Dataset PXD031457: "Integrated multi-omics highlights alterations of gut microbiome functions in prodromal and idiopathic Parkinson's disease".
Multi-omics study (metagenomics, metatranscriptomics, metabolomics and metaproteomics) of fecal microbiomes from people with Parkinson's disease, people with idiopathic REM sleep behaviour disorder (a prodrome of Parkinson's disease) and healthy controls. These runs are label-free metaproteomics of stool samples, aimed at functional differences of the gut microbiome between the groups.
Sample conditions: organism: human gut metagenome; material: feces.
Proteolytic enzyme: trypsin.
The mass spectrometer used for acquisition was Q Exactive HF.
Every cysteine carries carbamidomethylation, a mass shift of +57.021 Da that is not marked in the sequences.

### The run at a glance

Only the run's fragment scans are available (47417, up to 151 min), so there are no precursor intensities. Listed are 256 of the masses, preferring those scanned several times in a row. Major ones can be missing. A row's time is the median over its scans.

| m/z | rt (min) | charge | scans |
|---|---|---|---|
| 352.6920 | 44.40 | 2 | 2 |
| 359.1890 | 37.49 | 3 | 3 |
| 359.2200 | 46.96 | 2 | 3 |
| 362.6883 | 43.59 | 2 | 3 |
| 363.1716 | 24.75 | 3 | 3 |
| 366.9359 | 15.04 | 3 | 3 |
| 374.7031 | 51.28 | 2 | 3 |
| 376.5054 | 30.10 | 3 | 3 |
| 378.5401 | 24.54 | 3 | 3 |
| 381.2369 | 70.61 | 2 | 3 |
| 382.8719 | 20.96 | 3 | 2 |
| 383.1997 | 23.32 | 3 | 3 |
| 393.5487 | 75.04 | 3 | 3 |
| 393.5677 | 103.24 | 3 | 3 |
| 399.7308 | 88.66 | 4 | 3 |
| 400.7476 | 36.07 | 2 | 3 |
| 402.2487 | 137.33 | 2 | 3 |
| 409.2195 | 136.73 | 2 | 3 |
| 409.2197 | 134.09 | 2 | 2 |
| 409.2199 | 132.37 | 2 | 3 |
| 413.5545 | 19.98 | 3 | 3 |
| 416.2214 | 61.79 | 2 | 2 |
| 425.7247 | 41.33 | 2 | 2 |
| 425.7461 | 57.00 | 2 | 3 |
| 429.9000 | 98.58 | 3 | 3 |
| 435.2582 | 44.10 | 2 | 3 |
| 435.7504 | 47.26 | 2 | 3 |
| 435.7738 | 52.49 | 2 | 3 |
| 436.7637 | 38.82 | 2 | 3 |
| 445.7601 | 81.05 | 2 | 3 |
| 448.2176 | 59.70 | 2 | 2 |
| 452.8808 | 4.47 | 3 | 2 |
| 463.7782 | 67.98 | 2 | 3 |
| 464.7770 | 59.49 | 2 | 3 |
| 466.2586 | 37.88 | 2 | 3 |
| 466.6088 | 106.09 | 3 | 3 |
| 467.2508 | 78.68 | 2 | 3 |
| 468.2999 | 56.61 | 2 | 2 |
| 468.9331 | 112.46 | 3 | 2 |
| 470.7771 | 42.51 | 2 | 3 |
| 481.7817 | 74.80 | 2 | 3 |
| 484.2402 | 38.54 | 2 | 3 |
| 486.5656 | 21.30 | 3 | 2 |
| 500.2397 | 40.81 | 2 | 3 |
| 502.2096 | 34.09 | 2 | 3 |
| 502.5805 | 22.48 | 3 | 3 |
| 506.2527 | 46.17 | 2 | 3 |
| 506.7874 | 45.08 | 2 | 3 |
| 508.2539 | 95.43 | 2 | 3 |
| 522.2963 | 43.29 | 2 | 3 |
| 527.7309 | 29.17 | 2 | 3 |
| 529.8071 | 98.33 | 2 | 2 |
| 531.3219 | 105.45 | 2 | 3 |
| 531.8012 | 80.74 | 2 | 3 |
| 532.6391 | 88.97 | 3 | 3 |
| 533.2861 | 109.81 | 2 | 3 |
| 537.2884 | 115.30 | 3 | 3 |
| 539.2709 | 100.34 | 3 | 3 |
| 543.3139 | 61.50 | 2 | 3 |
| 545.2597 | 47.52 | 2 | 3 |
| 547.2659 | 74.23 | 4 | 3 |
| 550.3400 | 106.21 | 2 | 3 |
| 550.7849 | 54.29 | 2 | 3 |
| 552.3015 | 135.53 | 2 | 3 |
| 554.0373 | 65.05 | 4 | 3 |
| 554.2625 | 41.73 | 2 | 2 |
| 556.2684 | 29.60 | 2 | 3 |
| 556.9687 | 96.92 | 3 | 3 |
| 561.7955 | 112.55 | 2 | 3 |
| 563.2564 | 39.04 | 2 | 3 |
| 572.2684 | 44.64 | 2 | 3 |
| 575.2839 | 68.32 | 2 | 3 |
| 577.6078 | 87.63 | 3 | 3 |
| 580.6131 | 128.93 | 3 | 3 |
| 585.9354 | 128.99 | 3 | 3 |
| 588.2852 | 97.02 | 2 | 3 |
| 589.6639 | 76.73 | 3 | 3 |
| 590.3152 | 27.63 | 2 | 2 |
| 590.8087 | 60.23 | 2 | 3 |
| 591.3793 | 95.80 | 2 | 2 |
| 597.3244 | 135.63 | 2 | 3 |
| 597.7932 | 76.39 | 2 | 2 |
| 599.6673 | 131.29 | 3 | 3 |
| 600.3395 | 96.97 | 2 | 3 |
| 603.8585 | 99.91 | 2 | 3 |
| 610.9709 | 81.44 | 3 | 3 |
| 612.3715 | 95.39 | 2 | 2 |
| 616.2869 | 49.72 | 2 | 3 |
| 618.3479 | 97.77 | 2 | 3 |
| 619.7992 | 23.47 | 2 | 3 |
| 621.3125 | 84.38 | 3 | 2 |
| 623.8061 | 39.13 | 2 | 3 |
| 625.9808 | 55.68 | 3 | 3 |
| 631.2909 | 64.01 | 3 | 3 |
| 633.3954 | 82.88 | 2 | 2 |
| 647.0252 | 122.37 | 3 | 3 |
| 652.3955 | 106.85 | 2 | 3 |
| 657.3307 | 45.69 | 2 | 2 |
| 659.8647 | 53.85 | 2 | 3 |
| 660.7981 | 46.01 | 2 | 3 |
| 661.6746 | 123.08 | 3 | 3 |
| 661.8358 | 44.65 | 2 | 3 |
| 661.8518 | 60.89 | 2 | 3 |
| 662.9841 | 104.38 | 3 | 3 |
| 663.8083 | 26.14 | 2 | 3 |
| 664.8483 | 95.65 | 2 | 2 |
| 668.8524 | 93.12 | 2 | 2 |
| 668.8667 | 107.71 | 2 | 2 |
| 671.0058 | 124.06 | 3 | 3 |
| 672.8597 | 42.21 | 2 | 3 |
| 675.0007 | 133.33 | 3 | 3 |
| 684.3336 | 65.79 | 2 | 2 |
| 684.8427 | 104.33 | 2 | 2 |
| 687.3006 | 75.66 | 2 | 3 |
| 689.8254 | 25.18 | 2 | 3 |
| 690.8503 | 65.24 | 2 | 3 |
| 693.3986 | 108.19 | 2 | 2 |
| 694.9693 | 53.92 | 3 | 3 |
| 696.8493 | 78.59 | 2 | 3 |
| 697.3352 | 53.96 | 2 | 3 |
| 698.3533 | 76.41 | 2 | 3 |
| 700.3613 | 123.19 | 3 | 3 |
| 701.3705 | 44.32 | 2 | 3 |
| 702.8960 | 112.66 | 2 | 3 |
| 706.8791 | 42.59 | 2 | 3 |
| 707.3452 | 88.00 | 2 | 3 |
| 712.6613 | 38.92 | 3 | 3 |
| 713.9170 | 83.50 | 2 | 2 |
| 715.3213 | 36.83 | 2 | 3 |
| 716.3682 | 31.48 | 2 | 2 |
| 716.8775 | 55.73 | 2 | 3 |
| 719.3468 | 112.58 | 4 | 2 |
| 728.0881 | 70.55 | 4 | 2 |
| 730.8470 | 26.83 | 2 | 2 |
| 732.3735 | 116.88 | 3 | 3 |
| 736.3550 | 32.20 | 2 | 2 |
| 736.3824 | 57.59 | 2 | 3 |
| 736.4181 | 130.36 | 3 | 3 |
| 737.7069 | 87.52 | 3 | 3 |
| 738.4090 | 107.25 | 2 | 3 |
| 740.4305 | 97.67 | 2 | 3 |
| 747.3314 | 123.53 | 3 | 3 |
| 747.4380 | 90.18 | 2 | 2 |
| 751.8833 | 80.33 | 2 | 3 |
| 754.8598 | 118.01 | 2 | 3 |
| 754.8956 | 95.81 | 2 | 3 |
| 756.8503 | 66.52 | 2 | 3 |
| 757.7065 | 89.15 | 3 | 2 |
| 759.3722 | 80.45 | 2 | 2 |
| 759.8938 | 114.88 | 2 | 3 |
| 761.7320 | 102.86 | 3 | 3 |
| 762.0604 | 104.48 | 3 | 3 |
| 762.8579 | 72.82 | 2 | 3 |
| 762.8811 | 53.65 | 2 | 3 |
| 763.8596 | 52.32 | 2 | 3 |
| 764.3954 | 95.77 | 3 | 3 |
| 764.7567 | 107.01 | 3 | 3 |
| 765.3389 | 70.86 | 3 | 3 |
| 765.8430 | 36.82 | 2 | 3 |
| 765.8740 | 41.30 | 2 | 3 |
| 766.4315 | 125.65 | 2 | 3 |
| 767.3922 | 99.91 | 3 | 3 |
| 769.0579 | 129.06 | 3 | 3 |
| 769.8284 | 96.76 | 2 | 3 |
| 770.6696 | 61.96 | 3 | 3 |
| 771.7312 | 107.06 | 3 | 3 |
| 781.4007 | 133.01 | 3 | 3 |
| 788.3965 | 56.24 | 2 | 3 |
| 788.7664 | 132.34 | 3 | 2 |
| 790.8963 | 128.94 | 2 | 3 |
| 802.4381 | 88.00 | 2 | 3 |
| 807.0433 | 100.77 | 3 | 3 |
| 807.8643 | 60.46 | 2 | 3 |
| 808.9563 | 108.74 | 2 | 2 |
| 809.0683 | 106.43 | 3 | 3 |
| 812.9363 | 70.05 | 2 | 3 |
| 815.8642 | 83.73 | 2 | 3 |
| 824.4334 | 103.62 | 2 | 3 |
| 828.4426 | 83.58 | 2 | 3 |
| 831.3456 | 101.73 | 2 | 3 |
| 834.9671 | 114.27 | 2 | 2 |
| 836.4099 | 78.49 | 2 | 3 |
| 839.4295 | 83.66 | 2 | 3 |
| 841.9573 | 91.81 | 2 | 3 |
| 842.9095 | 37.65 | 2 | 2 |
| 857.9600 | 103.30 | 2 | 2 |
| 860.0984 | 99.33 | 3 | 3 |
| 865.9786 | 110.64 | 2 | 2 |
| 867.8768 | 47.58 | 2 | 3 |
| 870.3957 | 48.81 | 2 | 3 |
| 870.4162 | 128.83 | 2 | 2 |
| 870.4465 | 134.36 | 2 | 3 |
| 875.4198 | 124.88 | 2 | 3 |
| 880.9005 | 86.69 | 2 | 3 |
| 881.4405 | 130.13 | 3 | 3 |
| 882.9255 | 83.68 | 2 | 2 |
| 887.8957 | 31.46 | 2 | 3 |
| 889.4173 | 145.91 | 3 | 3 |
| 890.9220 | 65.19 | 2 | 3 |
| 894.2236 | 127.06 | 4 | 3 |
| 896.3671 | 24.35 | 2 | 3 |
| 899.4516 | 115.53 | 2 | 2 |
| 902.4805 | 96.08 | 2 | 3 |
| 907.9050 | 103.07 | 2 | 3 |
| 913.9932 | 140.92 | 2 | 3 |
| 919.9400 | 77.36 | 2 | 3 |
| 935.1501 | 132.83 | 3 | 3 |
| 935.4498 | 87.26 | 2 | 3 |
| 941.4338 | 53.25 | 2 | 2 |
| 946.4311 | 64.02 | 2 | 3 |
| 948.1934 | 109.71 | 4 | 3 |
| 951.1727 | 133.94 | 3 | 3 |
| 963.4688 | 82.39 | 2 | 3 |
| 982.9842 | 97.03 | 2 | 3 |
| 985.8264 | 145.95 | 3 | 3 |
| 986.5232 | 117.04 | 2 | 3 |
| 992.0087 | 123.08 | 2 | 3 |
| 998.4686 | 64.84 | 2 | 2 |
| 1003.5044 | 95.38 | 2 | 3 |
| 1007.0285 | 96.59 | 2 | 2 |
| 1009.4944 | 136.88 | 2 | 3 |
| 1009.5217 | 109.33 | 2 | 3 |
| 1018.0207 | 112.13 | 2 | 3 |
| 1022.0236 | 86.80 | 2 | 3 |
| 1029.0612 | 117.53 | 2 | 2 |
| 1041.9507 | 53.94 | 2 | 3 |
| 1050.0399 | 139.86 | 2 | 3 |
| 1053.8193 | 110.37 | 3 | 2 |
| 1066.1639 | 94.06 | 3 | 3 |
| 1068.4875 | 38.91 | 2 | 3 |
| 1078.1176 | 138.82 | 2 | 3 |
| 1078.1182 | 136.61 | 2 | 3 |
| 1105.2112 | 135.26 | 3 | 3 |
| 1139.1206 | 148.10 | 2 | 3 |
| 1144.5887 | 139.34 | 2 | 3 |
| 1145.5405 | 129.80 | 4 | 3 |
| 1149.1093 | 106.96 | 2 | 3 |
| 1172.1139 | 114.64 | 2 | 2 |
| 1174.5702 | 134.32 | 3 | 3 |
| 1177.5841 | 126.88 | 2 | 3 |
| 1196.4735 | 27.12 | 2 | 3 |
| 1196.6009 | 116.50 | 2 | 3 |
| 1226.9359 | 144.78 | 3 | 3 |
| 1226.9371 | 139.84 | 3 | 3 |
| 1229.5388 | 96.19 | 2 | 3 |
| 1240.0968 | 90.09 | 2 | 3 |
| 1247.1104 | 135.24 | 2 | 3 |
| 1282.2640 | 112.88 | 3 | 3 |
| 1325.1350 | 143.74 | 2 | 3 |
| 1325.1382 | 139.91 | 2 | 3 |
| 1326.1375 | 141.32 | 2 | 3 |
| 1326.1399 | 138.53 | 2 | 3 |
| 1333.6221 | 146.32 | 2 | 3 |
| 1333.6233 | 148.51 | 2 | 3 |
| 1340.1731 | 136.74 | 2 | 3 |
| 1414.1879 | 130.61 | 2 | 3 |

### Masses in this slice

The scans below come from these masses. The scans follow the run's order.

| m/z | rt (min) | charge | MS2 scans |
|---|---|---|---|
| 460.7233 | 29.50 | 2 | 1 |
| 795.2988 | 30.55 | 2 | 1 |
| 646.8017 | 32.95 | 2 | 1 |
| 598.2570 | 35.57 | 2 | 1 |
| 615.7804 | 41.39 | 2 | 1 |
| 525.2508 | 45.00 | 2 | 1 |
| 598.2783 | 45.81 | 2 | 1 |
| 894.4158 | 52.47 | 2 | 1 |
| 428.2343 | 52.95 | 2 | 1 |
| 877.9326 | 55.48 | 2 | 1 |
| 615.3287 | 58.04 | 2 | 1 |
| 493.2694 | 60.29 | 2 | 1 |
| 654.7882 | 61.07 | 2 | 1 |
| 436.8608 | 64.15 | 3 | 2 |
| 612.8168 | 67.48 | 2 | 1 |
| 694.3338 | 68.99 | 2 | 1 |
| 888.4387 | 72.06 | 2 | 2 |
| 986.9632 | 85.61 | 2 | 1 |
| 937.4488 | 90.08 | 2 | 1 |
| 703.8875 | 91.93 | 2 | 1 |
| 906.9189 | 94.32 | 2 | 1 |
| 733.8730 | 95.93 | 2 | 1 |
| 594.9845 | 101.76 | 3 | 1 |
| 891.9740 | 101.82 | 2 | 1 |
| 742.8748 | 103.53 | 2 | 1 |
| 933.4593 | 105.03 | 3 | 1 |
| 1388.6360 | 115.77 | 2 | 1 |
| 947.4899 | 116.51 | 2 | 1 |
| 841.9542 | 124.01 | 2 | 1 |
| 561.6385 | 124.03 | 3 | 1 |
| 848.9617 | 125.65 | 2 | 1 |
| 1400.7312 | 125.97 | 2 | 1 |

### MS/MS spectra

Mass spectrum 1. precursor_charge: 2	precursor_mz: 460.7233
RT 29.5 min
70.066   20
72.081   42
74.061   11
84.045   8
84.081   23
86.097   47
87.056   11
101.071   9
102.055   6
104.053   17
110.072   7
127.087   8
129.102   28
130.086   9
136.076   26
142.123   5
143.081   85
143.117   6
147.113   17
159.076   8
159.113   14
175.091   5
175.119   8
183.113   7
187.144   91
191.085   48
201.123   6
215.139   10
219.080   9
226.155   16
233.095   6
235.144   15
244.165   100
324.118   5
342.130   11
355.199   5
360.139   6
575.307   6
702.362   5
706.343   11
Putative IDs: {"SMEETVPK": 0.90}
Fragment ions: 147.11 [y(1)]; 244.17 [y(2)]; 702.36 [y(6)]; 219.08 [b(2)]; 129.10 [y(1)-H2O]; 130.09 [y(1)-NH3]; 226.16 [y(2)-H2O]; 191.09 [a(2)]; 342.13 [internal EET-H2O]; 360.14 [internal EET]; 70.07 [imm. P]; 72.08 [imm. V]; 74.06 [imm. T]; 84.05 [imm. E-H2O]; 84.08 [imm. K-NH3]; 102.06 [imm. E]; 104.05 [imm. M]

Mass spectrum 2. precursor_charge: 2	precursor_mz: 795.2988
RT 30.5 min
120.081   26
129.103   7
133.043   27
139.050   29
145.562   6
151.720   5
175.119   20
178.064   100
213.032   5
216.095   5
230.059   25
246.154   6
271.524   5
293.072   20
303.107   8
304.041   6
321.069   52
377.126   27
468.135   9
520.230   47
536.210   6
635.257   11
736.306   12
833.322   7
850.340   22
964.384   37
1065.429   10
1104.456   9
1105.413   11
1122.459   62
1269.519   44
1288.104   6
Putative IDs: {"CCFGTNNTDNCAR": 0.99}
Fragment ions: 175.12 [y(1)]; 246.15 [y(2)]; 520.23 [y(4)]; 635.26 [y(5)]; 736.31 [y(6)]; 850.34 [y(7)]; 964.38 [y(8)]; 1065.43 [y(9)]; 1122.46 [y(10)]; 1269.52 [y(11)]; 321.07 [b(2)]; 468.14 [b(3)]; 833.32 [y(7)-NH3]; 1104.46 [y(10)-H2O]; 1105.41 [y(10)-NH3]; 133.04 [a(1)]; 293.07 [a(2)]; 216.10 [internal TN]; 120.08 [imm. F]

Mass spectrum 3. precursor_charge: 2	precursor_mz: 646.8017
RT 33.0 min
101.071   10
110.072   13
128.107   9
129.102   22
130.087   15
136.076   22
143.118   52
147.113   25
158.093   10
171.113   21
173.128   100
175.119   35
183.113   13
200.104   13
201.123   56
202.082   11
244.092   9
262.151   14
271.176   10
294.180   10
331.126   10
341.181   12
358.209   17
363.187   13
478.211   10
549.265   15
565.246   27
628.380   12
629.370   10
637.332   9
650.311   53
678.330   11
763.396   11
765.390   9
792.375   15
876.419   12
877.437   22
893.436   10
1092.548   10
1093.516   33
Putative IDs: {"GLSNENLSDSEK": 0.99}
Fragment ions: 147.11 [y(1)]; 363.19 [y(3)]; 478.21 [y(4)]; 565.25 [y(5)]; 678.33 [y(6)]; 792.38 [y(7)]; 171.11 [b(2)]; 129.10 [y(1)-H2O]; 130.09 [y(1)-NH3]; 143.12 [a(2)]; 331.13 [internal SNE]

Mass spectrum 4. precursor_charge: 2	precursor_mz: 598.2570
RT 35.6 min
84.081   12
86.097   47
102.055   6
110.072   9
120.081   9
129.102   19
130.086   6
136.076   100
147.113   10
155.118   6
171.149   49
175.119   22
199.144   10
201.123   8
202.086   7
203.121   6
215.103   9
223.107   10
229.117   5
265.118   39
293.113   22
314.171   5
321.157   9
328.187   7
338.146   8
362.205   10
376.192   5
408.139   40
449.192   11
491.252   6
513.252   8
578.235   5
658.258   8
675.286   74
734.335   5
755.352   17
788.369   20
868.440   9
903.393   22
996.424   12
Putative IDs: {"YEDLPENCR": 0.99}
Fragment ions: 175.12 [y(1)]; 449.19 [y(3)]; 578.24 [y(4)]; 675.29 [y(5)]; 338.15 [y(5)^2]; 788.37 [y(6)]; 903.39 [y(7)]; 293.11 [b(2)]; 408.14 [b(3)]; 658.26 [y(5)-NH3]; 265.12 [a(2)]; 201.12 [internal DL-CO]; 229.12 [internal DL]; 86.10 [imm. L/I]; 102.06 [imm. E]; 136.08 [imm. Y]
Probable co-eluting peptide: VDLLNQHSNR/2 at m/z 598.31, with 215.10 [b(2)]; 328.19 [b(3)]; 376.19 [y(3)]; 513.25 [y(4)]; 755.35 [y(6)]; 868.44 [y(7)]

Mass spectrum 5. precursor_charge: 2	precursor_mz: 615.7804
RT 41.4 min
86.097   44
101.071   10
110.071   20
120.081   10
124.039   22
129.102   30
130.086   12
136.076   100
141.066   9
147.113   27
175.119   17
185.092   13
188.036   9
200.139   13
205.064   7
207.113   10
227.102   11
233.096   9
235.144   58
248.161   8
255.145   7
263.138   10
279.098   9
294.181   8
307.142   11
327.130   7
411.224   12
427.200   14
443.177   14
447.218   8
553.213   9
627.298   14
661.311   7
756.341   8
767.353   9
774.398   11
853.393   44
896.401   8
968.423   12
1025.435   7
Putative IDs: {"VYDPETDYTK": 0.99}
Fragment ions: 147.11 [y(1)]; 248.16 [y(2)]; 411.22 [y(3)]; 627.30 [y(5)]; 756.34 [y(6)]; 853.39 [y(7)]; 427.20 [y(7)^2]; 968.42 [y(8)]; 263.14 [b(2)]; 129.10 [y(1)-H2O]; 130.09 [y(1)-NH3]; 235.14 [a(2)]; 227.10 [internal PE]; 279.10 [internal YD]; 443.18 [internal DPET]; 136.08 [imm. Y]

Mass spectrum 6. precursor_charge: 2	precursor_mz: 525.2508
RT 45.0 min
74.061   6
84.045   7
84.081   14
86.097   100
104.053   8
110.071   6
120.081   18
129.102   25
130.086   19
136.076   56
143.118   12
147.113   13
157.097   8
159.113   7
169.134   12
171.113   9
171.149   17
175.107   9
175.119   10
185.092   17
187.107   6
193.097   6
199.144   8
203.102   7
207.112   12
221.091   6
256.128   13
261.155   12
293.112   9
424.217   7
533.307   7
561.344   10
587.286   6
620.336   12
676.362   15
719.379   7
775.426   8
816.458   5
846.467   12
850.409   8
Putative IDs: {"LGYEYYNK": 0.98}
Fragment ions: 147.11 [y(1)]; 261.16 [y(2)]; 424.22 [y(3)]; 587.29 [y(4)]; 171.11 [b(2)]; 129.10 [y(1)-H2O]; 130.09 [y(1)-NH3]; 143.12 [a(2)]; 193.10 [internal GY-CO]; 221.09 [internal GY]; 293.11 [internal YE]; 84.05 [imm. E-H2O]; 84.08 [imm. K-NH3]; 86.10 [imm. L/I]; 136.08 [imm. Y]

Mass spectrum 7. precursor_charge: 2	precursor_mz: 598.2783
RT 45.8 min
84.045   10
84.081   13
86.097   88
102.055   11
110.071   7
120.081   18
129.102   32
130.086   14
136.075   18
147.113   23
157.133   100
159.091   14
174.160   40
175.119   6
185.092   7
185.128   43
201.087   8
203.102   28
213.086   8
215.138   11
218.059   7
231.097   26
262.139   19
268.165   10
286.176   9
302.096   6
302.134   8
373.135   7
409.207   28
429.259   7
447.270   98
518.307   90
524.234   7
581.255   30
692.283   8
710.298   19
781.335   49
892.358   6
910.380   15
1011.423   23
Putative IDs: {"ALTEAEGDFDK": 0.99}
Fragment ions: 147.11 [y(1)]; 262.14 [y(2)]; 409.21 [y(3)]; 524.23 [y(4)]; 581.26 [y(5)]; 710.30 [y(6)]; 781.34 [y(7)]; 910.38 [y(8)]; 1011.42 [y(9)]; 185.13 [b(2)]; 286.18 [b(3)]; 129.10 [y(1)-H2O]; 130.09 [y(1)-NH3]; 692.28 [y(6)-H2O]; 892.36 [y(8)-H2O]; 268.17 [b(3)-H2O]; 157.13 [a(2)]; 201.09 [internal EA]; 203.10 [internal TE-CO]; 213.09 [internal TE-H2O]; 215.14 [internal LT]; 231.10 [internal TE]; 302.10 [internal EGD]; 302.13 [internal TEA]; 373.14 [internal AEGD]; 84.05 [imm. E-H2O]; 84.08 [imm. K-NH3]; 86.10 [imm. L/I]; 102.06 [imm. E]; 120.08 [imm. F]

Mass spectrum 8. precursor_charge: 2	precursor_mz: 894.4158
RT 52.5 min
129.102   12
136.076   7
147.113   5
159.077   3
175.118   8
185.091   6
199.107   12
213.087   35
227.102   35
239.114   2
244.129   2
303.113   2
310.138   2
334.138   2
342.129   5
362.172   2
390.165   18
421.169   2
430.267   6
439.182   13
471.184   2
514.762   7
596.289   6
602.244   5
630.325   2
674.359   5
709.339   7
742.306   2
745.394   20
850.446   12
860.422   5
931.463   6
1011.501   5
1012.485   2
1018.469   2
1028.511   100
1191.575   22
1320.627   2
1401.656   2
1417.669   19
Putative IDs: {"GTPDPEYPADASQNGIR": 0.99}
Fragment ions: 175.12 [y(1)]; 674.36 [y(6)]; 745.39 [y(7)]; 860.42 [y(8)]; 931.46 [y(9)]; 1028.51 [y(10)]; 514.76 [y(10)^2]; 1191.58 [y(11)]; 596.29 [y(11)^2]; 1320.63 [y(12)]; 1417.67 [y(13)]; 709.34 [y(13)^2]; 159.08 [b(2)]; 742.31 [b(7)-H2O]; 185.09 [internal PD-CO]; 199.11 [internal TP]; 213.09 [internal PD]; 227.10 [internal PE]; 310.14 [internal PDP]; 342.13 [internal DPE]; 390.17 [internal PEY]; 439.18 [internal PDPE]; 602.24 [internal PDPEY]; 136.08 [imm. Y]

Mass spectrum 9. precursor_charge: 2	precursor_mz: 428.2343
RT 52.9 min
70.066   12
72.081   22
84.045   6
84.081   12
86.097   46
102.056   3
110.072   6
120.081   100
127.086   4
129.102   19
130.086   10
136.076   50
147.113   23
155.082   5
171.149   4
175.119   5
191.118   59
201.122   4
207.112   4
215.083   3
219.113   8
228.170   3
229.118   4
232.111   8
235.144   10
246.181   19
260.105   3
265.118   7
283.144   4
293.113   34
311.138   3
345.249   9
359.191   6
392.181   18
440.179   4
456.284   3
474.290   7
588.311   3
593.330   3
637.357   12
Putative IDs: {"AFYEVVK": 0.85}
Fragment ions: 147.11 [y(1)]; 246.18 [y(2)]; 345.25 [y(3)]; 474.29 [y(4)]; 637.36 [y(5)]; 219.11 [b(2)]; 129.10 [y(1)-H2O]; 130.09 [y(1)-NH3]; 228.17 [y(2)-H2O]; 456.28 [y(4)-H2O]; 191.12 [a(2)]; 201.12 [internal EV-CO]; 229.12 [internal EV]; 265.12 [internal YE-CO]; 283.14 [internal FY-CO]; 293.11 [internal YE]; 311.14 [internal FY]; 392.18 [internal YEV]; 440.18 [internal FYE]; 72.08 [imm. V]; 84.05 [imm. E-H2O]; 84.08 [imm. K-NH3]; 102.06 [imm. E]; 120.08 [imm. F]; 136.08 [imm. Y]

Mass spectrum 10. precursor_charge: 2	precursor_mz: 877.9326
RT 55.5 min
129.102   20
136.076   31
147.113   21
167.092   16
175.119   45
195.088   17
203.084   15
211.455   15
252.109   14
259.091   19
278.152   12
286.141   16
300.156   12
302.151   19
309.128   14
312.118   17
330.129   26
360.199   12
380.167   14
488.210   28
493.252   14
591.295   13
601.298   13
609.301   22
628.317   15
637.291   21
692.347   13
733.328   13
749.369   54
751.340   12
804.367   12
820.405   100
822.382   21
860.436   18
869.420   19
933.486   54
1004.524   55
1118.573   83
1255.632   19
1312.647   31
Putative IDs: {"EEALGHNAIAGGFQGQR": 0.99}
Fragment ions: 175.12 [y(1)]; 360.20 [y(3)]; 692.35 [y(6)]; 749.37 [y(7)]; 820.41 [y(8)]; 933.49 [y(9)]; 1004.52 [y(10)]; 1118.57 [y(11)]; 1255.63 [y(12)]; 628.32 [y(12)^2]; 1312.65 [y(13)]; 259.09 [b(2)]; 330.13 [b(3)]; 637.29 [b(6)]; 751.34 [b(7)]; 822.38 [b(8)]; 312.12 [b(3)-H2O]; 733.33 [b(7)-H2O]; 804.37 [b(8)-H2O]; 609.30 [a(6)]; 869.42 [p-NH3^2]; 167.09 [internal GH-CO]; 195.09 [internal GH]; 252.11 [internal HN]; 309.13 [internal GHN]; 380.17 [internal GHNA]

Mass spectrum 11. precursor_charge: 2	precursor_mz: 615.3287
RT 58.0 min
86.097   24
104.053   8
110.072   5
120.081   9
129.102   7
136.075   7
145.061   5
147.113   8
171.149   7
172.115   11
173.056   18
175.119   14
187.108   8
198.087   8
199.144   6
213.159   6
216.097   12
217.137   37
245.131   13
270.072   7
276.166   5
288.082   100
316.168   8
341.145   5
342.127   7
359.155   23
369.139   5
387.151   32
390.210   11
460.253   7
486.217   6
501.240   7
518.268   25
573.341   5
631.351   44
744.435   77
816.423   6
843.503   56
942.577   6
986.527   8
Putative IDs: {"DGDVVLLQNTR": 0.99}
Fragment ions: 175.12 [y(1)]; 276.17 [y(2)]; 390.21 [y(3)]; 518.27 [y(4)]; 631.35 [y(5)]; 744.44 [y(6)]; 843.50 [y(7)]; 942.58 [y(8)]; 173.06 [b(2)]; 288.08 [b(3)]; 387.15 [b(4)]; 486.22 [b(5)]; 501.24 [y(4)-NH3]; 270.07 [b(3)-H2O]; 369.14 [b(4)-H2O]; 145.06 [a(2)]; 359.16 [a(4)]; 171.15 [internal VV-CO]; 198.09 [internal NT-H2O]; 199.14 [internal VV]; 213.16 [internal VL]; 216.10 [internal NT]; 86.10 [imm. L/I]

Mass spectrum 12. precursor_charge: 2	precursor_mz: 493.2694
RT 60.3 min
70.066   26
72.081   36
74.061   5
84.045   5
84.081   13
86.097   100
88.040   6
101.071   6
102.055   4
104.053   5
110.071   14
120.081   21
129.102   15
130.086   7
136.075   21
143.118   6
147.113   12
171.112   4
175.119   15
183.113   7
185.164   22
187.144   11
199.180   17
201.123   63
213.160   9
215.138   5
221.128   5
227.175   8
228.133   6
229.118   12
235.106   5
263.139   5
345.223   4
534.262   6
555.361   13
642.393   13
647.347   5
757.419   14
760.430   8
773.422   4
Putative IDs: {"DLDSPLAVR": 0.99}
Fragment ions: 175.12 [y(1)]; 345.22 [y(3)]; 555.36 [y(5)]; 642.39 [y(6)]; 757.42 [y(7)]; 229.12 [b(2)]; 88.04 [a(1)]; 201.12 [a(2)]; 143.12 [internal AV-CO]; 171.11 [internal AV]; 70.07 [imm. P]; 72.08 [imm. V]; 86.10 [imm. L/I]

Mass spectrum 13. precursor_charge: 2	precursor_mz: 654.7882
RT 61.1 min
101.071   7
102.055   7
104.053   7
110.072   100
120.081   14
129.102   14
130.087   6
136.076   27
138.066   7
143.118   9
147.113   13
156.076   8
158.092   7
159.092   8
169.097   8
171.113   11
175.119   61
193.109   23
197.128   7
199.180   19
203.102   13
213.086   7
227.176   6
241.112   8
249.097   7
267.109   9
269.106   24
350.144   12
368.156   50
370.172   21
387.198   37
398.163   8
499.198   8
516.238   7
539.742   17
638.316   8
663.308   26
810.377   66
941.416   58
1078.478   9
Putative IDs: {"TEHMFFDPER": 0.99}
Fragment ions: 175.12 [y(1)]; 516.24 [y(4)]; 663.31 [y(5)]; 810.38 [y(6)]; 941.42 [y(7)]; 1078.48 [y(8)]; 539.74 [y(8)^2]; 368.16 [b(3)]; 499.20 [b(4)]; 158.09 [y(1)-NH3]; 213.09 [b(2)-H2O]; 350.14 [b(3)-H2O]; 203.10 [a(2)]; 241.11 [internal HM-CO]; 249.10 [internal EH-H2O]; 267.11 [internal EH]; 269.11 [internal HM]; 102.06 [imm. E]; 104.05 [imm. M]; 110.07 [imm. H]; 120.08 [imm. F]

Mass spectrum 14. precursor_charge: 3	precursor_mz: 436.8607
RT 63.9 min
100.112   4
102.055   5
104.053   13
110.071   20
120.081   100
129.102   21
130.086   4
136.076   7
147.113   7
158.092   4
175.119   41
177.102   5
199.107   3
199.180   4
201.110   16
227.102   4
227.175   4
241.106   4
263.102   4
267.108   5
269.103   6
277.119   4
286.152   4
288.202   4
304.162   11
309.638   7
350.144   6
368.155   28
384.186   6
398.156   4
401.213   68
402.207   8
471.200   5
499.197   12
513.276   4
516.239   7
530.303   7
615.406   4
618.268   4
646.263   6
The same neutral mass as scan 13, in a different charge state, but 3 min later. Recurring here: that scan's b(3), b(4), y(1) and y(4).
Putative IDs: {"TEHMFFDPER": 0.99}
Fragment ions: 175.12 [y(1)]; 304.16 [y(2)]; 401.21 [y(3)]; 201.11 [y(3)^2]; 516.24 [y(4)]; 368.16 [b(3)]; 499.20 [b(4)]; 646.26 [b(5)]; 158.09 [y(1)-NH3]; 286.15 [y(2)-H2O]; 384.19 [y(3)-NH3]; 350.14 [b(3)-H2O]; 471.20 [a(4)]; 618.27 [a(5)]; 199.11 [internal PE-CO]; 227.10 [internal PE]; 263.10 [internal FD]; 267.11 [internal EH]; 102.06 [imm. E]; 104.05 [imm. M]; 110.07 [imm. H]; 120.08 [imm. F]

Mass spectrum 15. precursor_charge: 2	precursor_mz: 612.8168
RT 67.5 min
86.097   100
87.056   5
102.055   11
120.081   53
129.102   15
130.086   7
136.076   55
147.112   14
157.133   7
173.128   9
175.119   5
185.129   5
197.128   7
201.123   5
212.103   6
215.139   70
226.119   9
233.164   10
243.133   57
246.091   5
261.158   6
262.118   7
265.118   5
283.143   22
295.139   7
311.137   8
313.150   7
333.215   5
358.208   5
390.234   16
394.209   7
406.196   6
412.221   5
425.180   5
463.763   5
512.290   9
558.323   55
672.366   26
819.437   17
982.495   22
Putative IDs: {"LEYFNPAGSVK": 0.99}
Fragment ions: 147.11 [y(1)]; 333.22 [y(3)]; 390.23 [y(4)]; 558.32 [y(6)]; 672.37 [y(7)]; 819.44 [y(8)]; 982.50 [y(9)]; 243.13 [b(2)]; 406.20 [b(3)]; 129.10 [y(1)-H2O]; 130.09 [y(1)-NH3]; 215.14 [a(2)]; 212.10 [internal NP]; 226.12 [internal PAG]; 262.12 [internal FN]; 283.14 [internal YF-CO]; 311.14 [internal YF]; 313.15 [internal PAGS]; 412.22 [internal PAGSV]; 425.18 [internal YFN]; 86.10 [imm. L/I]; 87.06 [imm. N]; 102.06 [imm. E]; 120.08 [imm. F]; 136.08 [imm. Y]

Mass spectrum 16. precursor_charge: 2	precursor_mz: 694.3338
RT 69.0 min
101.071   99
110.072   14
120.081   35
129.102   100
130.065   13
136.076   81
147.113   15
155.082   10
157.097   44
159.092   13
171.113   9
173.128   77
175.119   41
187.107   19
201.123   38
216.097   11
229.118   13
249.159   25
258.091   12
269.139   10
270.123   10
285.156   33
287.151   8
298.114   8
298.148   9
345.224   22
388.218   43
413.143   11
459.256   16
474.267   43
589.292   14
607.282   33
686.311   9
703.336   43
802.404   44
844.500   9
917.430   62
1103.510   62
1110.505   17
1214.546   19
Putative IDs: {"GVQWDVNDEGLR": 0.99}
Fragment ions: 175.12 [y(1)]; 345.22 [y(3)]; 474.27 [y(4)]; 589.29 [y(5)]; 703.34 [y(6)]; 802.40 [y(7)]; 917.43 [y(8)]; 1103.51 [y(9)]; 157.10 [b(2)]; 285.16 [b(3)]; 686.31 [y(6)-NH3]; 1214.55 [y(10)-NH3]; 607.28 [y(10)-H2O^2]; 129.10 [a(2)]; 171.11 [internal GL]; 101.07 [imm. Q]; 159.09 [imm. W]

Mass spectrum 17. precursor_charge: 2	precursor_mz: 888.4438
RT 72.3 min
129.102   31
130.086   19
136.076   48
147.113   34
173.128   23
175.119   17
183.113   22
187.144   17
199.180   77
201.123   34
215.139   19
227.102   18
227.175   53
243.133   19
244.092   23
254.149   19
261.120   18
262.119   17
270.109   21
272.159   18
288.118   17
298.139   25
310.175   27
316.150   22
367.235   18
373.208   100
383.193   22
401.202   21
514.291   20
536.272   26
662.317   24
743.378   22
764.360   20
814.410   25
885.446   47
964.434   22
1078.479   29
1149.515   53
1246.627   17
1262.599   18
Putative IDs: {"LLESAIANAENNYPEK": 0.99}
Fragment ions: 147.11 [y(1)]; 373.21 [y(3)]; 536.27 [y(4)]; 764.36 [y(6)]; 964.43 [y(8)]; 1078.48 [y(9)]; 1149.52 [y(10)]; 1262.60 [y(11)]; 227.18 [b(2)]; 514.29 [b(5)]; 129.10 [y(1)-H2O]; 130.09 [y(1)-NH3]; 199.18 [a(2)]; 215.14 [internal LE-CO]; 227.10 [internal PE]; 243.13 [internal LE]; 244.09 [internal EN]; 254.15 [internal SAI-H2O]; 270.11 [internal ESA-H2O]; 272.16 [internal SAI]; 288.12 [internal ESA]; 401.20 [internal LESA]; 136.08 [imm. Y]

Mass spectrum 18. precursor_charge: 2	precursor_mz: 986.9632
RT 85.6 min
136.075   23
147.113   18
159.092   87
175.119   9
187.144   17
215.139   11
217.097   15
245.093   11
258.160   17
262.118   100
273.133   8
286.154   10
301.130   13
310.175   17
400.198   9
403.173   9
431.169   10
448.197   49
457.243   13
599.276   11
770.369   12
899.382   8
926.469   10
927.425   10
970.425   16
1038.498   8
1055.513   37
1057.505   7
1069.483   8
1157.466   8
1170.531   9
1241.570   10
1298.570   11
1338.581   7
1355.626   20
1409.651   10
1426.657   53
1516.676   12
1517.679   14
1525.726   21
Putative IDs: {"FNWVANADERPTDFYK": 0.99}
Fragment ions: 147.11 [y(1)]; 310.18 [y(2)]; 457.24 [y(3)]; 770.37 [y(6)]; 926.47 [y(7)]; 1055.51 [y(8)]; 1170.53 [y(9)]; 1241.57 [y(10)]; 1355.63 [y(11)]; 1426.66 [y(12)]; 1525.73 [y(13)]; 262.12 [b(2)]; 448.20 [b(3)]; 1516.68 [b(13)]; 1338.58 [y(11)-NH3]; 245.09 [b(2)-NH3]; 431.17 [b(3)-NH3]; 258.16 [internal WV-CO]; 273.13 [internal NW-CO]; 286.15 [internal WV]; 301.13 [internal NW]; 400.20 [internal NWV]; 136.08 [imm. Y]; 159.09 [imm. W]; 1517.68 [b(13)+i]

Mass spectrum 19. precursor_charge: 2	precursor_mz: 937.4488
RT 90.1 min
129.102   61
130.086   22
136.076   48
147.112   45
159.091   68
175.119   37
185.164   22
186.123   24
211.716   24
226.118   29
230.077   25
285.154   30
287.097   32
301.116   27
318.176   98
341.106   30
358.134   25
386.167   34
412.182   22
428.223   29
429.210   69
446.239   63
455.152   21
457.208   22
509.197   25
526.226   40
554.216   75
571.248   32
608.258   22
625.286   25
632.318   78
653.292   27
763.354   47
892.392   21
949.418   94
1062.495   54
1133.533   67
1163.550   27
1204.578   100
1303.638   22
Putative IDs: {"VGNDANVAALGEMWQGGGK": 0.99}
Fragment ions: 147.11 [y(1)]; 318.18 [y(4)]; 446.24 [y(5)]; 632.32 [y(6)]; 763.35 [y(7)]; 892.39 [y(8)]; 949.42 [y(9)]; 1062.50 [y(10)]; 1133.53 [y(11)]; 1204.58 [y(12)]; 1303.64 [y(13)]; 386.17 [b(4)]; 457.21 [b(5)]; 571.25 [b(6)]; 130.09 [y(1)-NH3]; 186.12 [y(2)-H2O]; 429.21 [y(5)-NH3]; 554.22 [b(6)-NH3]; 653.29 [b(7)-NH3]; 129.10 [a(2)]; 230.08 [internal ND]; 285.15 [internal ANV]; 287.10 [internal GND]; 301.12 [internal NDA]; 358.13 [internal GNDA]; 159.09 [imm. W]

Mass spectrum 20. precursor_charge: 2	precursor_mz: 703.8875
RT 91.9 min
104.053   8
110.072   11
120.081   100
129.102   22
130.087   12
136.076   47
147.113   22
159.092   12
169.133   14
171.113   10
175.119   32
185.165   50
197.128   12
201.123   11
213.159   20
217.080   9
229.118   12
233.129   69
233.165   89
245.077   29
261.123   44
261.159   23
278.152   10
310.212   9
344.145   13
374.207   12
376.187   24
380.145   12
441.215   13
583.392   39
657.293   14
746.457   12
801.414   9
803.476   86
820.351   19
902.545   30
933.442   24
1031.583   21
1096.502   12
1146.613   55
Putative IDs: {"FIDEVGYPVLVR": 0.99}
Fragment ions: 175.12 [y(1)]; 583.39 [y(5)]; 746.46 [y(6)]; 803.48 [y(7)]; 902.55 [y(8)]; 1031.58 [y(9)]; 1146.61 [y(10)]; 261.16 [b(2)]; 376.19 [b(3)]; 233.17 [a(2)]; 169.13 [internal PV-CO]; 185.17 [internal VL-CO]; 197.13 [internal PV]; 201.12 [internal ID-CO]; 213.16 [internal VL]; 217.08 [internal DE-CO]; 229.12 [internal ID]; 233.13 [internal YP-CO]; 245.08 [internal DE]; 261.12 [internal YP]; 310.21 [internal PVL]; 344.15 [internal DEV]; 120.08 [imm. F]; 136.08 [imm. Y]

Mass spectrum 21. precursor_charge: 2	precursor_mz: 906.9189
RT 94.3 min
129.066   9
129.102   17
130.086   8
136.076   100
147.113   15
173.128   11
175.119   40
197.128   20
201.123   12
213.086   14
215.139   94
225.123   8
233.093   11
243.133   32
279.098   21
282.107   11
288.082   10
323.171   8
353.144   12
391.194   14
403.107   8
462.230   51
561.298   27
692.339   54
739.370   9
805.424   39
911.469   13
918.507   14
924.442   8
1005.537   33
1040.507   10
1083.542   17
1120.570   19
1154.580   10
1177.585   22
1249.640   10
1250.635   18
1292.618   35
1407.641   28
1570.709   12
Putative IDs: {"EIYDN[Deamidated]GDSLIMVATDR": 0.99}
Fragment ions: 175.12 [y(1)]; 391.19 [y(3)]; 462.23 [y(4)]; 561.30 [y(5)]; 692.34 [y(6)]; 805.42 [y(7)]; 918.51 [y(8)]; 1005.54 [y(9)]; 1120.57 [y(10)]; 1177.59 [y(11)]; 1292.62 [y(12)]; 1407.64 [y(13)]; 1570.71 [y(14)]; 243.13 [b(2)]; 225.12 [b(2)-H2O]; 215.14 [a(2)]; 173.13 [internal SL-CO]; 201.12 [internal SL]; 279.10 [internal YD]; 288.08 [internal DN[Deamidated]G]; 403.11 [internal DN[Deamidated]GD]; 136.08 [imm. Y]

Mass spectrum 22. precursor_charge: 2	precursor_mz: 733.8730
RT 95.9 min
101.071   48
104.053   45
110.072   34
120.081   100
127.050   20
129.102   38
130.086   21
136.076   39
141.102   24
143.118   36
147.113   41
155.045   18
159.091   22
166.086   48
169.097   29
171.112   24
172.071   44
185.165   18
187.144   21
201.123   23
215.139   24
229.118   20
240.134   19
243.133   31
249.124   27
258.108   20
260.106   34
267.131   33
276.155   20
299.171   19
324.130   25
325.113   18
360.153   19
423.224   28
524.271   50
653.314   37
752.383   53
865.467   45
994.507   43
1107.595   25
Putative IDs: {"GNSTLEIVETFEK": 0.99}
Fragment ions: 147.11 [y(1)]; 276.16 [y(2)]; 423.22 [y(3)]; 524.27 [y(4)]; 653.31 [y(5)]; 752.38 [y(6)]; 865.47 [y(7)]; 994.51 [y(8)]; 1107.60 [y(9)]; 172.07 [b(2)]; 360.15 [b(4)]; 129.10 [y(1)-H2O]; 130.09 [y(1)-NH3]; 155.05 [b(2)-NH3]; 187.14 [internal TL-CO]; 201.12 [internal VE-CO]; 215.14 [internal TL]; 229.12 [internal VE]; 243.13 [internal LE]; 249.12 [internal TF]; 120.08 [imm. F]

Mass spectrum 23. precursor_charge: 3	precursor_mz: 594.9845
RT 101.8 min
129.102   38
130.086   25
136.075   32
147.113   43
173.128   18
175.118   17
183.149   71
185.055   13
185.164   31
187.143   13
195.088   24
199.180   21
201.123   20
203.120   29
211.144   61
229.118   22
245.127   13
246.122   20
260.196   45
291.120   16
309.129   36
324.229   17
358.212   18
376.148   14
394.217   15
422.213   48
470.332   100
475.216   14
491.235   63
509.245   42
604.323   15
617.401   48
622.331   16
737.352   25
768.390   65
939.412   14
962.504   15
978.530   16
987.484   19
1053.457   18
Putative IDs: {"HGNLSIDSDNLFPIIK": 0.99}
Fragment ions: 147.11 [y(1)]; 260.20 [y(2)]; 187.14 [y(3)^2]; 470.33 [y(4)]; 617.40 [y(5)]; 195.09 [b(2)]; 309.13 [b(3)]; 422.21 [b(4)]; 509.25 [b(5)]; 622.33 [b(6)]; 737.35 [b(7)]; 939.41 [b(9)]; 1053.46 [b(10)]; 129.10 [y(1)-H2O]; 130.09 [y(1)-NH3]; 291.12 [b(3)-H2O]; 491.24 [b(5)-H2O]; 246.12 [b(5)-H2O^2]; 604.32 [b(6)-H2O]; 394.22 [a(4)]; 173.13 [internal LS-CO]; 183.15 [internal PI-CO]; 201.12 [internal LS]; 211.14 [internal PI]; 229.12 [internal ID]; 245.13 [internal FP]; 324.23 [internal PII]; 358.21 [internal LFP]

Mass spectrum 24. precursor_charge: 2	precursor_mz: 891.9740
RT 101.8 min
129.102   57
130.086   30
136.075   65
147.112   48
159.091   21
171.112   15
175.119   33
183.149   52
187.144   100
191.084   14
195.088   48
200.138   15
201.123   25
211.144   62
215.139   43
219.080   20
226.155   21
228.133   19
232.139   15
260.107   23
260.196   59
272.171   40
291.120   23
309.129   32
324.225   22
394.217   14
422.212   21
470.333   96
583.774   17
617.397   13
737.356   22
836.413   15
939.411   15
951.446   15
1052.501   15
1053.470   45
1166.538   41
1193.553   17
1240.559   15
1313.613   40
Same neutral mass as scan 23, at another charge and at about the same time. The peaks in common include that scan's b(4), b(7), b(9), b(10), y(1), y(2), y(4) and y(5).
Putative IDs: {"HGNLSIDSDNLFPIIK": 0.99}
Fragment ions: 147.11 [y(1)]; 260.20 [y(2)]; 470.33 [y(4)]; 617.40 [y(5)]; 195.09 [b(2)]; 309.13 [b(3)]; 422.21 [b(4)]; 737.36 [b(7)]; 939.41 [b(9)]; 1053.47 [b(10)]; 1166.54 [b(11)]; 583.77 [b(11)^2]; 1313.61 [b(12)]; 129.10 [y(1)-H2O]; 130.09 [y(1)-NH3]; 291.12 [b(3)-H2O]; 394.22 [a(4)]; 183.15 [internal PI-CO]; 200.14 [internal NL-CO]; 201.12 [internal LS]; 211.14 [internal PI]; 228.13 [internal NL]; 324.23 [internal PII]

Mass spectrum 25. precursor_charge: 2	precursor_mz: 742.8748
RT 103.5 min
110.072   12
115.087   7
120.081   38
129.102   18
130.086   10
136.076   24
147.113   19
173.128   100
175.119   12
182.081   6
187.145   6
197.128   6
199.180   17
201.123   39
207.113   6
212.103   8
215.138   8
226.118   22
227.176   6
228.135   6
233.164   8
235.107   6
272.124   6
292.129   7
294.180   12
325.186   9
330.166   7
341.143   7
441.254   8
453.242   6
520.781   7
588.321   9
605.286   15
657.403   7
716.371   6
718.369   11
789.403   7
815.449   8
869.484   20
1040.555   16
Putative IDs: {"SLEDPQVQFFFK": 0.75, "SIEDPQVQFFFK": 0.25}
Fragment ions (best match): 147.11 [y(1)]; 294.18 [y(2)]; 441.25 [y(3)]; 588.32 [y(4)]; 716.37 [y(5)]; 815.45 [y(6)]; 1040.56 [y(8)]; 520.78 [y(8)^2]; 201.12 [b(2)]; 330.17 [b(3)]; 129.10 [y(1)-H2O]; 130.09 [y(1)-NH3]; 173.13 [a(2)]; 226.12 [internal PQ]; 228.14 [internal QV]; 325.19 [internal PQV]; 341.14 [internal DPQ]; 453.24 [internal PQVQ]; 120.08 [imm. F]

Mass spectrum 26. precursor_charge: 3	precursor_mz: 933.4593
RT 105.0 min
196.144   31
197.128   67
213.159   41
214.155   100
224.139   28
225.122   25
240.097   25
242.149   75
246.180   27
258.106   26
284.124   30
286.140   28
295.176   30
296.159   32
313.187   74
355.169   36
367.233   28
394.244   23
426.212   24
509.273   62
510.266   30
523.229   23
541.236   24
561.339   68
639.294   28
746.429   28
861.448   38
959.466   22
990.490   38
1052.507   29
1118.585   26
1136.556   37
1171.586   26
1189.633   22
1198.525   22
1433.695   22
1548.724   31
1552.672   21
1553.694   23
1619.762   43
Putative IDs: {"QLAVDPAWANLADDEAKEDNAPAFVK": 0.99}
Fragment ions: 246.18 [y(2)]; 197.13 [y(3)^2]; 561.34 [y(5)]; 746.43 [y(7)]; 861.45 [y(8)]; 990.49 [y(9)]; 1118.59 [y(10)]; 1189.63 [y(11)]; 1433.70 [y(13)]; 1548.72 [y(14)]; 1619.76 [y(15)]; 959.47 [y(18)^2]; 1052.51 [y(19)^2]; 1136.56 [y(21)^2]; 242.15 [b(2)]; 313.19 [b(3)]; 224.14 [b(2)-H2O]; 225.12 [b(2)-NH3]; 295.18 [b(3)-H2O]; 296.16 [b(3)-NH3]; 394.24 [b(4)-H2O]; 509.27 [b(5)-H2O]; 214.16 [a(2)]; 284.12 [internal DPA]; 286.14 [internal AVD]; 426.21 [internal PAWA]

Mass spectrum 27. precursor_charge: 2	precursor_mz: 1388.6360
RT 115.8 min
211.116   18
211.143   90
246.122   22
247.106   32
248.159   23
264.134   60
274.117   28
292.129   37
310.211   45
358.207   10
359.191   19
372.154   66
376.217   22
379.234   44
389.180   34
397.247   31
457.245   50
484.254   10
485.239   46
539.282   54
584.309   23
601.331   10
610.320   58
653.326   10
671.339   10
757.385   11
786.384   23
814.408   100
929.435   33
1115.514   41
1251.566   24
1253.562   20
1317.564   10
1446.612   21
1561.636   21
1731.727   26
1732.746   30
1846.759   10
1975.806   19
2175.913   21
Putative IDs: {"QYPIVSIEDGLDESDWDGFAYQTK": 0.99}
Fragment ions: 248.16 [y(2)]; 376.22 [y(3)]; 539.28 [y(4)]; 610.32 [y(5)]; 757.39 [y(6)]; 814.41 [y(7)]; 929.44 [y(8)]; 1115.51 [y(9)]; 1317.56 [y(11)]; 1446.61 [y(12)]; 1561.64 [y(13)]; 1731.73 [y(15)]; 1846.76 [y(16)]; 1975.81 [y(17)]; 2175.91 [y(19)]; 292.13 [b(2)]; 389.18 [b(3)]; 601.33 [b(5)]; 358.21 [y(3)-H2O]; 359.19 [y(3)-NH3]; 274.12 [b(2)-H2O]; 372.15 [b(3)-NH3]; 484.25 [b(4)-H2O]; 485.24 [b(4)-NH3]; 584.31 [b(5)-NH3]; 671.34 [b(6)-NH3]; 264.13 [a(2)]; 211.14 [internal PI]; 310.21 [internal PIV]; 1732.75 [y(15)+i]

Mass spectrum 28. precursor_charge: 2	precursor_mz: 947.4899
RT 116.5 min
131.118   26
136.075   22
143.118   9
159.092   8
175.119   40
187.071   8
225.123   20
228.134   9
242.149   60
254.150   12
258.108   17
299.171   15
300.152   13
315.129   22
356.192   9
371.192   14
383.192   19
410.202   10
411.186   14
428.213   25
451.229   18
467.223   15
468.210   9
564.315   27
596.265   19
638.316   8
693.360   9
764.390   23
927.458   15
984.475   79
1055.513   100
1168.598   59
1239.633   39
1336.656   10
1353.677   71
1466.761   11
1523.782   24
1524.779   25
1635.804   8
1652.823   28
Putative IDs: {"IQEGINALAGYAEIFQ[Deamidated]R": 0.98}
Fragment ions: 175.12 [y(1)]; 451.23 [y(3)]; 564.32 [y(4)]; 693.36 [y(5)]; 764.39 [y(6)]; 927.46 [y(7)]; 984.48 [y(8)]; 1055.51 [y(9)]; 1168.60 [y(10)]; 1239.63 [y(11)]; 1353.68 [y(12)]; 1466.76 [y(13)]; 1523.78 [y(14)]; 1652.82 [y(15)]; 242.15 [b(2)]; 371.19 [b(3)]; 428.21 [b(4)]; 1336.66 [y(12)-NH3]; 1635.80 [y(15)-NH3]; 225.12 [b(2)-NH3]; 410.20 [b(4)-H2O]; 411.19 [b(4)-NH3]; 638.32 [b(6)-NH3]; 187.07 [internal EG]; 228.13 [internal IN]; 258.11 [internal QE]; 299.17 [internal INA]; 300.15 [internal EGI]; 315.13 [internal QEG]; 356.19 [internal GINA]; 136.08 [imm. Y]; 1524.78 [y(14)+i]

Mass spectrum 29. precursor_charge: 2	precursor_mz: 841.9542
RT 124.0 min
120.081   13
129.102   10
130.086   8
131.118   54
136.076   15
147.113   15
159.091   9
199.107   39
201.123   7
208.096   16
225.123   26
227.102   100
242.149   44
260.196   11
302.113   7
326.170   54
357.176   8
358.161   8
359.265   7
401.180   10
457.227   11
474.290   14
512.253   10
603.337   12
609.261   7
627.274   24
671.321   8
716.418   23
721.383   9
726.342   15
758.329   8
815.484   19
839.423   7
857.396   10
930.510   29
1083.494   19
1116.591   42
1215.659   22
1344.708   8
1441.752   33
Putative IDs: {"LQPEVWDVLEDVIK": 0.99}
Fragment ions: 147.11 [y(1)]; 260.20 [y(2)]; 359.27 [y(3)]; 474.29 [y(4)]; 603.34 [y(5)]; 716.42 [y(6)]; 815.48 [y(7)]; 930.51 [y(8)]; 1116.59 [y(9)]; 1215.66 [y(10)]; 1344.71 [y(11)]; 1441.75 [y(12)]; 721.38 [y(12)^2]; 242.15 [b(2)]; 129.10 [y(1)-H2O]; 130.09 [y(1)-NH3]; 225.12 [b(2)-NH3]; 199.11 [internal PE-CO]; 227.10 [internal PE]; 302.11 [internal WD]; 326.17 [internal PEV]; 358.16 [internal LED]; 401.18 [internal VWD]; 457.23 [internal DVLE]; 512.25 [internal PEVW]; 627.27 [internal PEVWD]; 726.34 [internal PEVWDV]; 159.09 [imm. W]

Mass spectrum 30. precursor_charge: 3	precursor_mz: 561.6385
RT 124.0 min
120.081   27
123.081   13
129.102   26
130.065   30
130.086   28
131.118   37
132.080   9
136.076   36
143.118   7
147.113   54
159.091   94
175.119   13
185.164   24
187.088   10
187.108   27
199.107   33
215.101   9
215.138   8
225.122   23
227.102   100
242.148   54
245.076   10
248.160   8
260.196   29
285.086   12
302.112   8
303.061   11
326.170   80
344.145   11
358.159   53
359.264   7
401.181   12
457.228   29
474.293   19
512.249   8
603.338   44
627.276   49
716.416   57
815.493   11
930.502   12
Same neutral mass as scan 29, at another charge and at about the same time. Shared peaks include scan 29's y(1), y(2), y(3), y(4), y(5), y(6), y(7) and y(8).
Putative IDs: {"LQPEVWDVLEDVIK": 0.99}
Fragment ions: 147.11 [y(1)]; 260.20 [y(2)]; 359.26 [y(3)]; 474.29 [y(4)]; 603.34 [y(5)]; 716.42 [y(6)]; 815.49 [y(7)]; 930.50 [y(8)]; 242.15 [b(2)]; 129.10 [y(1)-H2O]; 130.09 [y(1)-NH3]; 225.12 [b(2)-NH3]; 326.17 [internal PEV]; 344.15 [internal EDV]; 358.16 [internal LED]; 401.18 [internal VWD]; 457.23 [internal DVLE]; 512.25 [internal PEVW]; 627.28 [internal PEVWD]; 159.09 [imm. W]

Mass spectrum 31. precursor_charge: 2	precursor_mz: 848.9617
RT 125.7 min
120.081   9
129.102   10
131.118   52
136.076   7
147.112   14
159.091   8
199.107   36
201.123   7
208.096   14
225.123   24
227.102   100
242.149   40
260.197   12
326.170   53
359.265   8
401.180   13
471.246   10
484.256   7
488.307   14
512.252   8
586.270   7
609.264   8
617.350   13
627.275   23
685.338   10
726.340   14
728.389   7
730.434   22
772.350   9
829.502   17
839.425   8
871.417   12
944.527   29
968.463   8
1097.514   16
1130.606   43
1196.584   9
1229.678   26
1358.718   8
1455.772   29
Putative IDs: no confident match

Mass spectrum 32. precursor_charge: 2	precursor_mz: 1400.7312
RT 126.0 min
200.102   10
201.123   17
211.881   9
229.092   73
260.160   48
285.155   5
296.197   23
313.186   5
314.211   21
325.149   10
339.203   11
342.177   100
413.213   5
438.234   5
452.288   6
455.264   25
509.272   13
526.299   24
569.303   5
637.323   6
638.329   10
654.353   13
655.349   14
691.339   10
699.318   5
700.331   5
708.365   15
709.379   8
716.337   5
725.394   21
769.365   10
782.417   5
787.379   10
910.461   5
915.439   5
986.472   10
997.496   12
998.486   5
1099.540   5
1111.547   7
Putative IDs: {"NNILAQAGQSMLAQANQSTQGVLSLLQ with an M+2 precursor": 0.90}
Fragment ions: 260.16 [y(2)]; 229.09 [b(2)]; 342.18 [b(3)]; 455.26 [b(4)]; 526.30 [b(5)]; 654.35 [b(6)]; 725.39 [b(7)]; 782.42 [b(8)]; 910.46 [b(9)]; 997.50 [b(10)]; 325.15 [b(3)-NH3]; 438.23 [b(4)-NH3]; 509.27 [b(5)-NH3]; 637.32 [b(6)-NH3]; 708.37 [b(7)-NH3]; 200.10 [internal AQ]; 201.12 [internal LS]; 285.16 [internal QGV]; 313.19 [internal LAQ]; 638.33 [b(6)-NH3+i]

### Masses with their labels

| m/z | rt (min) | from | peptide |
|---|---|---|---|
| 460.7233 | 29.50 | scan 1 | SMEETVPK |
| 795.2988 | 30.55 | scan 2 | CCFGTNNTDNCAR |
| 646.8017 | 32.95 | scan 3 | GLSNENLSDSEK |
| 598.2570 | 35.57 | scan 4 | YEDLPENCR |
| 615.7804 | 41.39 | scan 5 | VYDPETDYTK |
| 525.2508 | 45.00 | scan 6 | LGYEYYNK |
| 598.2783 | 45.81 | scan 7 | ALTEAEGDFDK |
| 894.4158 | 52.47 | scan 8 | GTPDPEYPADASQNGIR |
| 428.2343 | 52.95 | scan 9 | AFYEVVK |
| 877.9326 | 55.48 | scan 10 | EEALGHNAIAGGFQGQR |
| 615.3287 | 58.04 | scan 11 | DGDVVLLQNTR |
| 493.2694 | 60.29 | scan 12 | DLDSPLAVR |
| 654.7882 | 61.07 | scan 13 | TEHMFFDPER |
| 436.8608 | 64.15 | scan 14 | TEHMFFDPER |
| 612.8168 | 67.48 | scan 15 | LEYFNPAGSVK |
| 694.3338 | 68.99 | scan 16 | GVQWDVNDEGLR |
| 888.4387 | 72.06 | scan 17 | LLESAIANAENNYPEK |
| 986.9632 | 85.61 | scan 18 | FNWVANADERPTDFYK |
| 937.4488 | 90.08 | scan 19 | VGNDANVAALGEMWQGGGK |
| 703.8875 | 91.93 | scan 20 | FIDEVGYPVLVR |
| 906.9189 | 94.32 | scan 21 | EIYDN[Deamidated]GDSLIMVATDR |
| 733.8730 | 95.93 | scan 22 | GNSTLEIVETFEK |
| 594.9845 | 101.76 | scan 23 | HGNLSIDSDNLFPIIK |
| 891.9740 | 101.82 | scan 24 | HGNLSIDSDNLFPIIK |
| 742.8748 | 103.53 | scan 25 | SLEDPQVQFFFK (I or L uncertain) |
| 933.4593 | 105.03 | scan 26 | QLAVDPAWANLADDEAKEDNAPAFVK |
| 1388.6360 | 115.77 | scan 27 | QYPIVSIEDGLDESDWDGFAYQTK |
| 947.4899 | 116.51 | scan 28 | IQEGINALAGYAEIFQ[Deamidated]R |
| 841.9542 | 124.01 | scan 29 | LQPEVWDVLEDVIK |
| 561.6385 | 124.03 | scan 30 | LQPEVWDVLEDVIK |
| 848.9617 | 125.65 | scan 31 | unlabelled |
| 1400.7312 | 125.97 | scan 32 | NNILAQAGQSMLAQANQSTQGVLSLLQ with an M+2 precursor |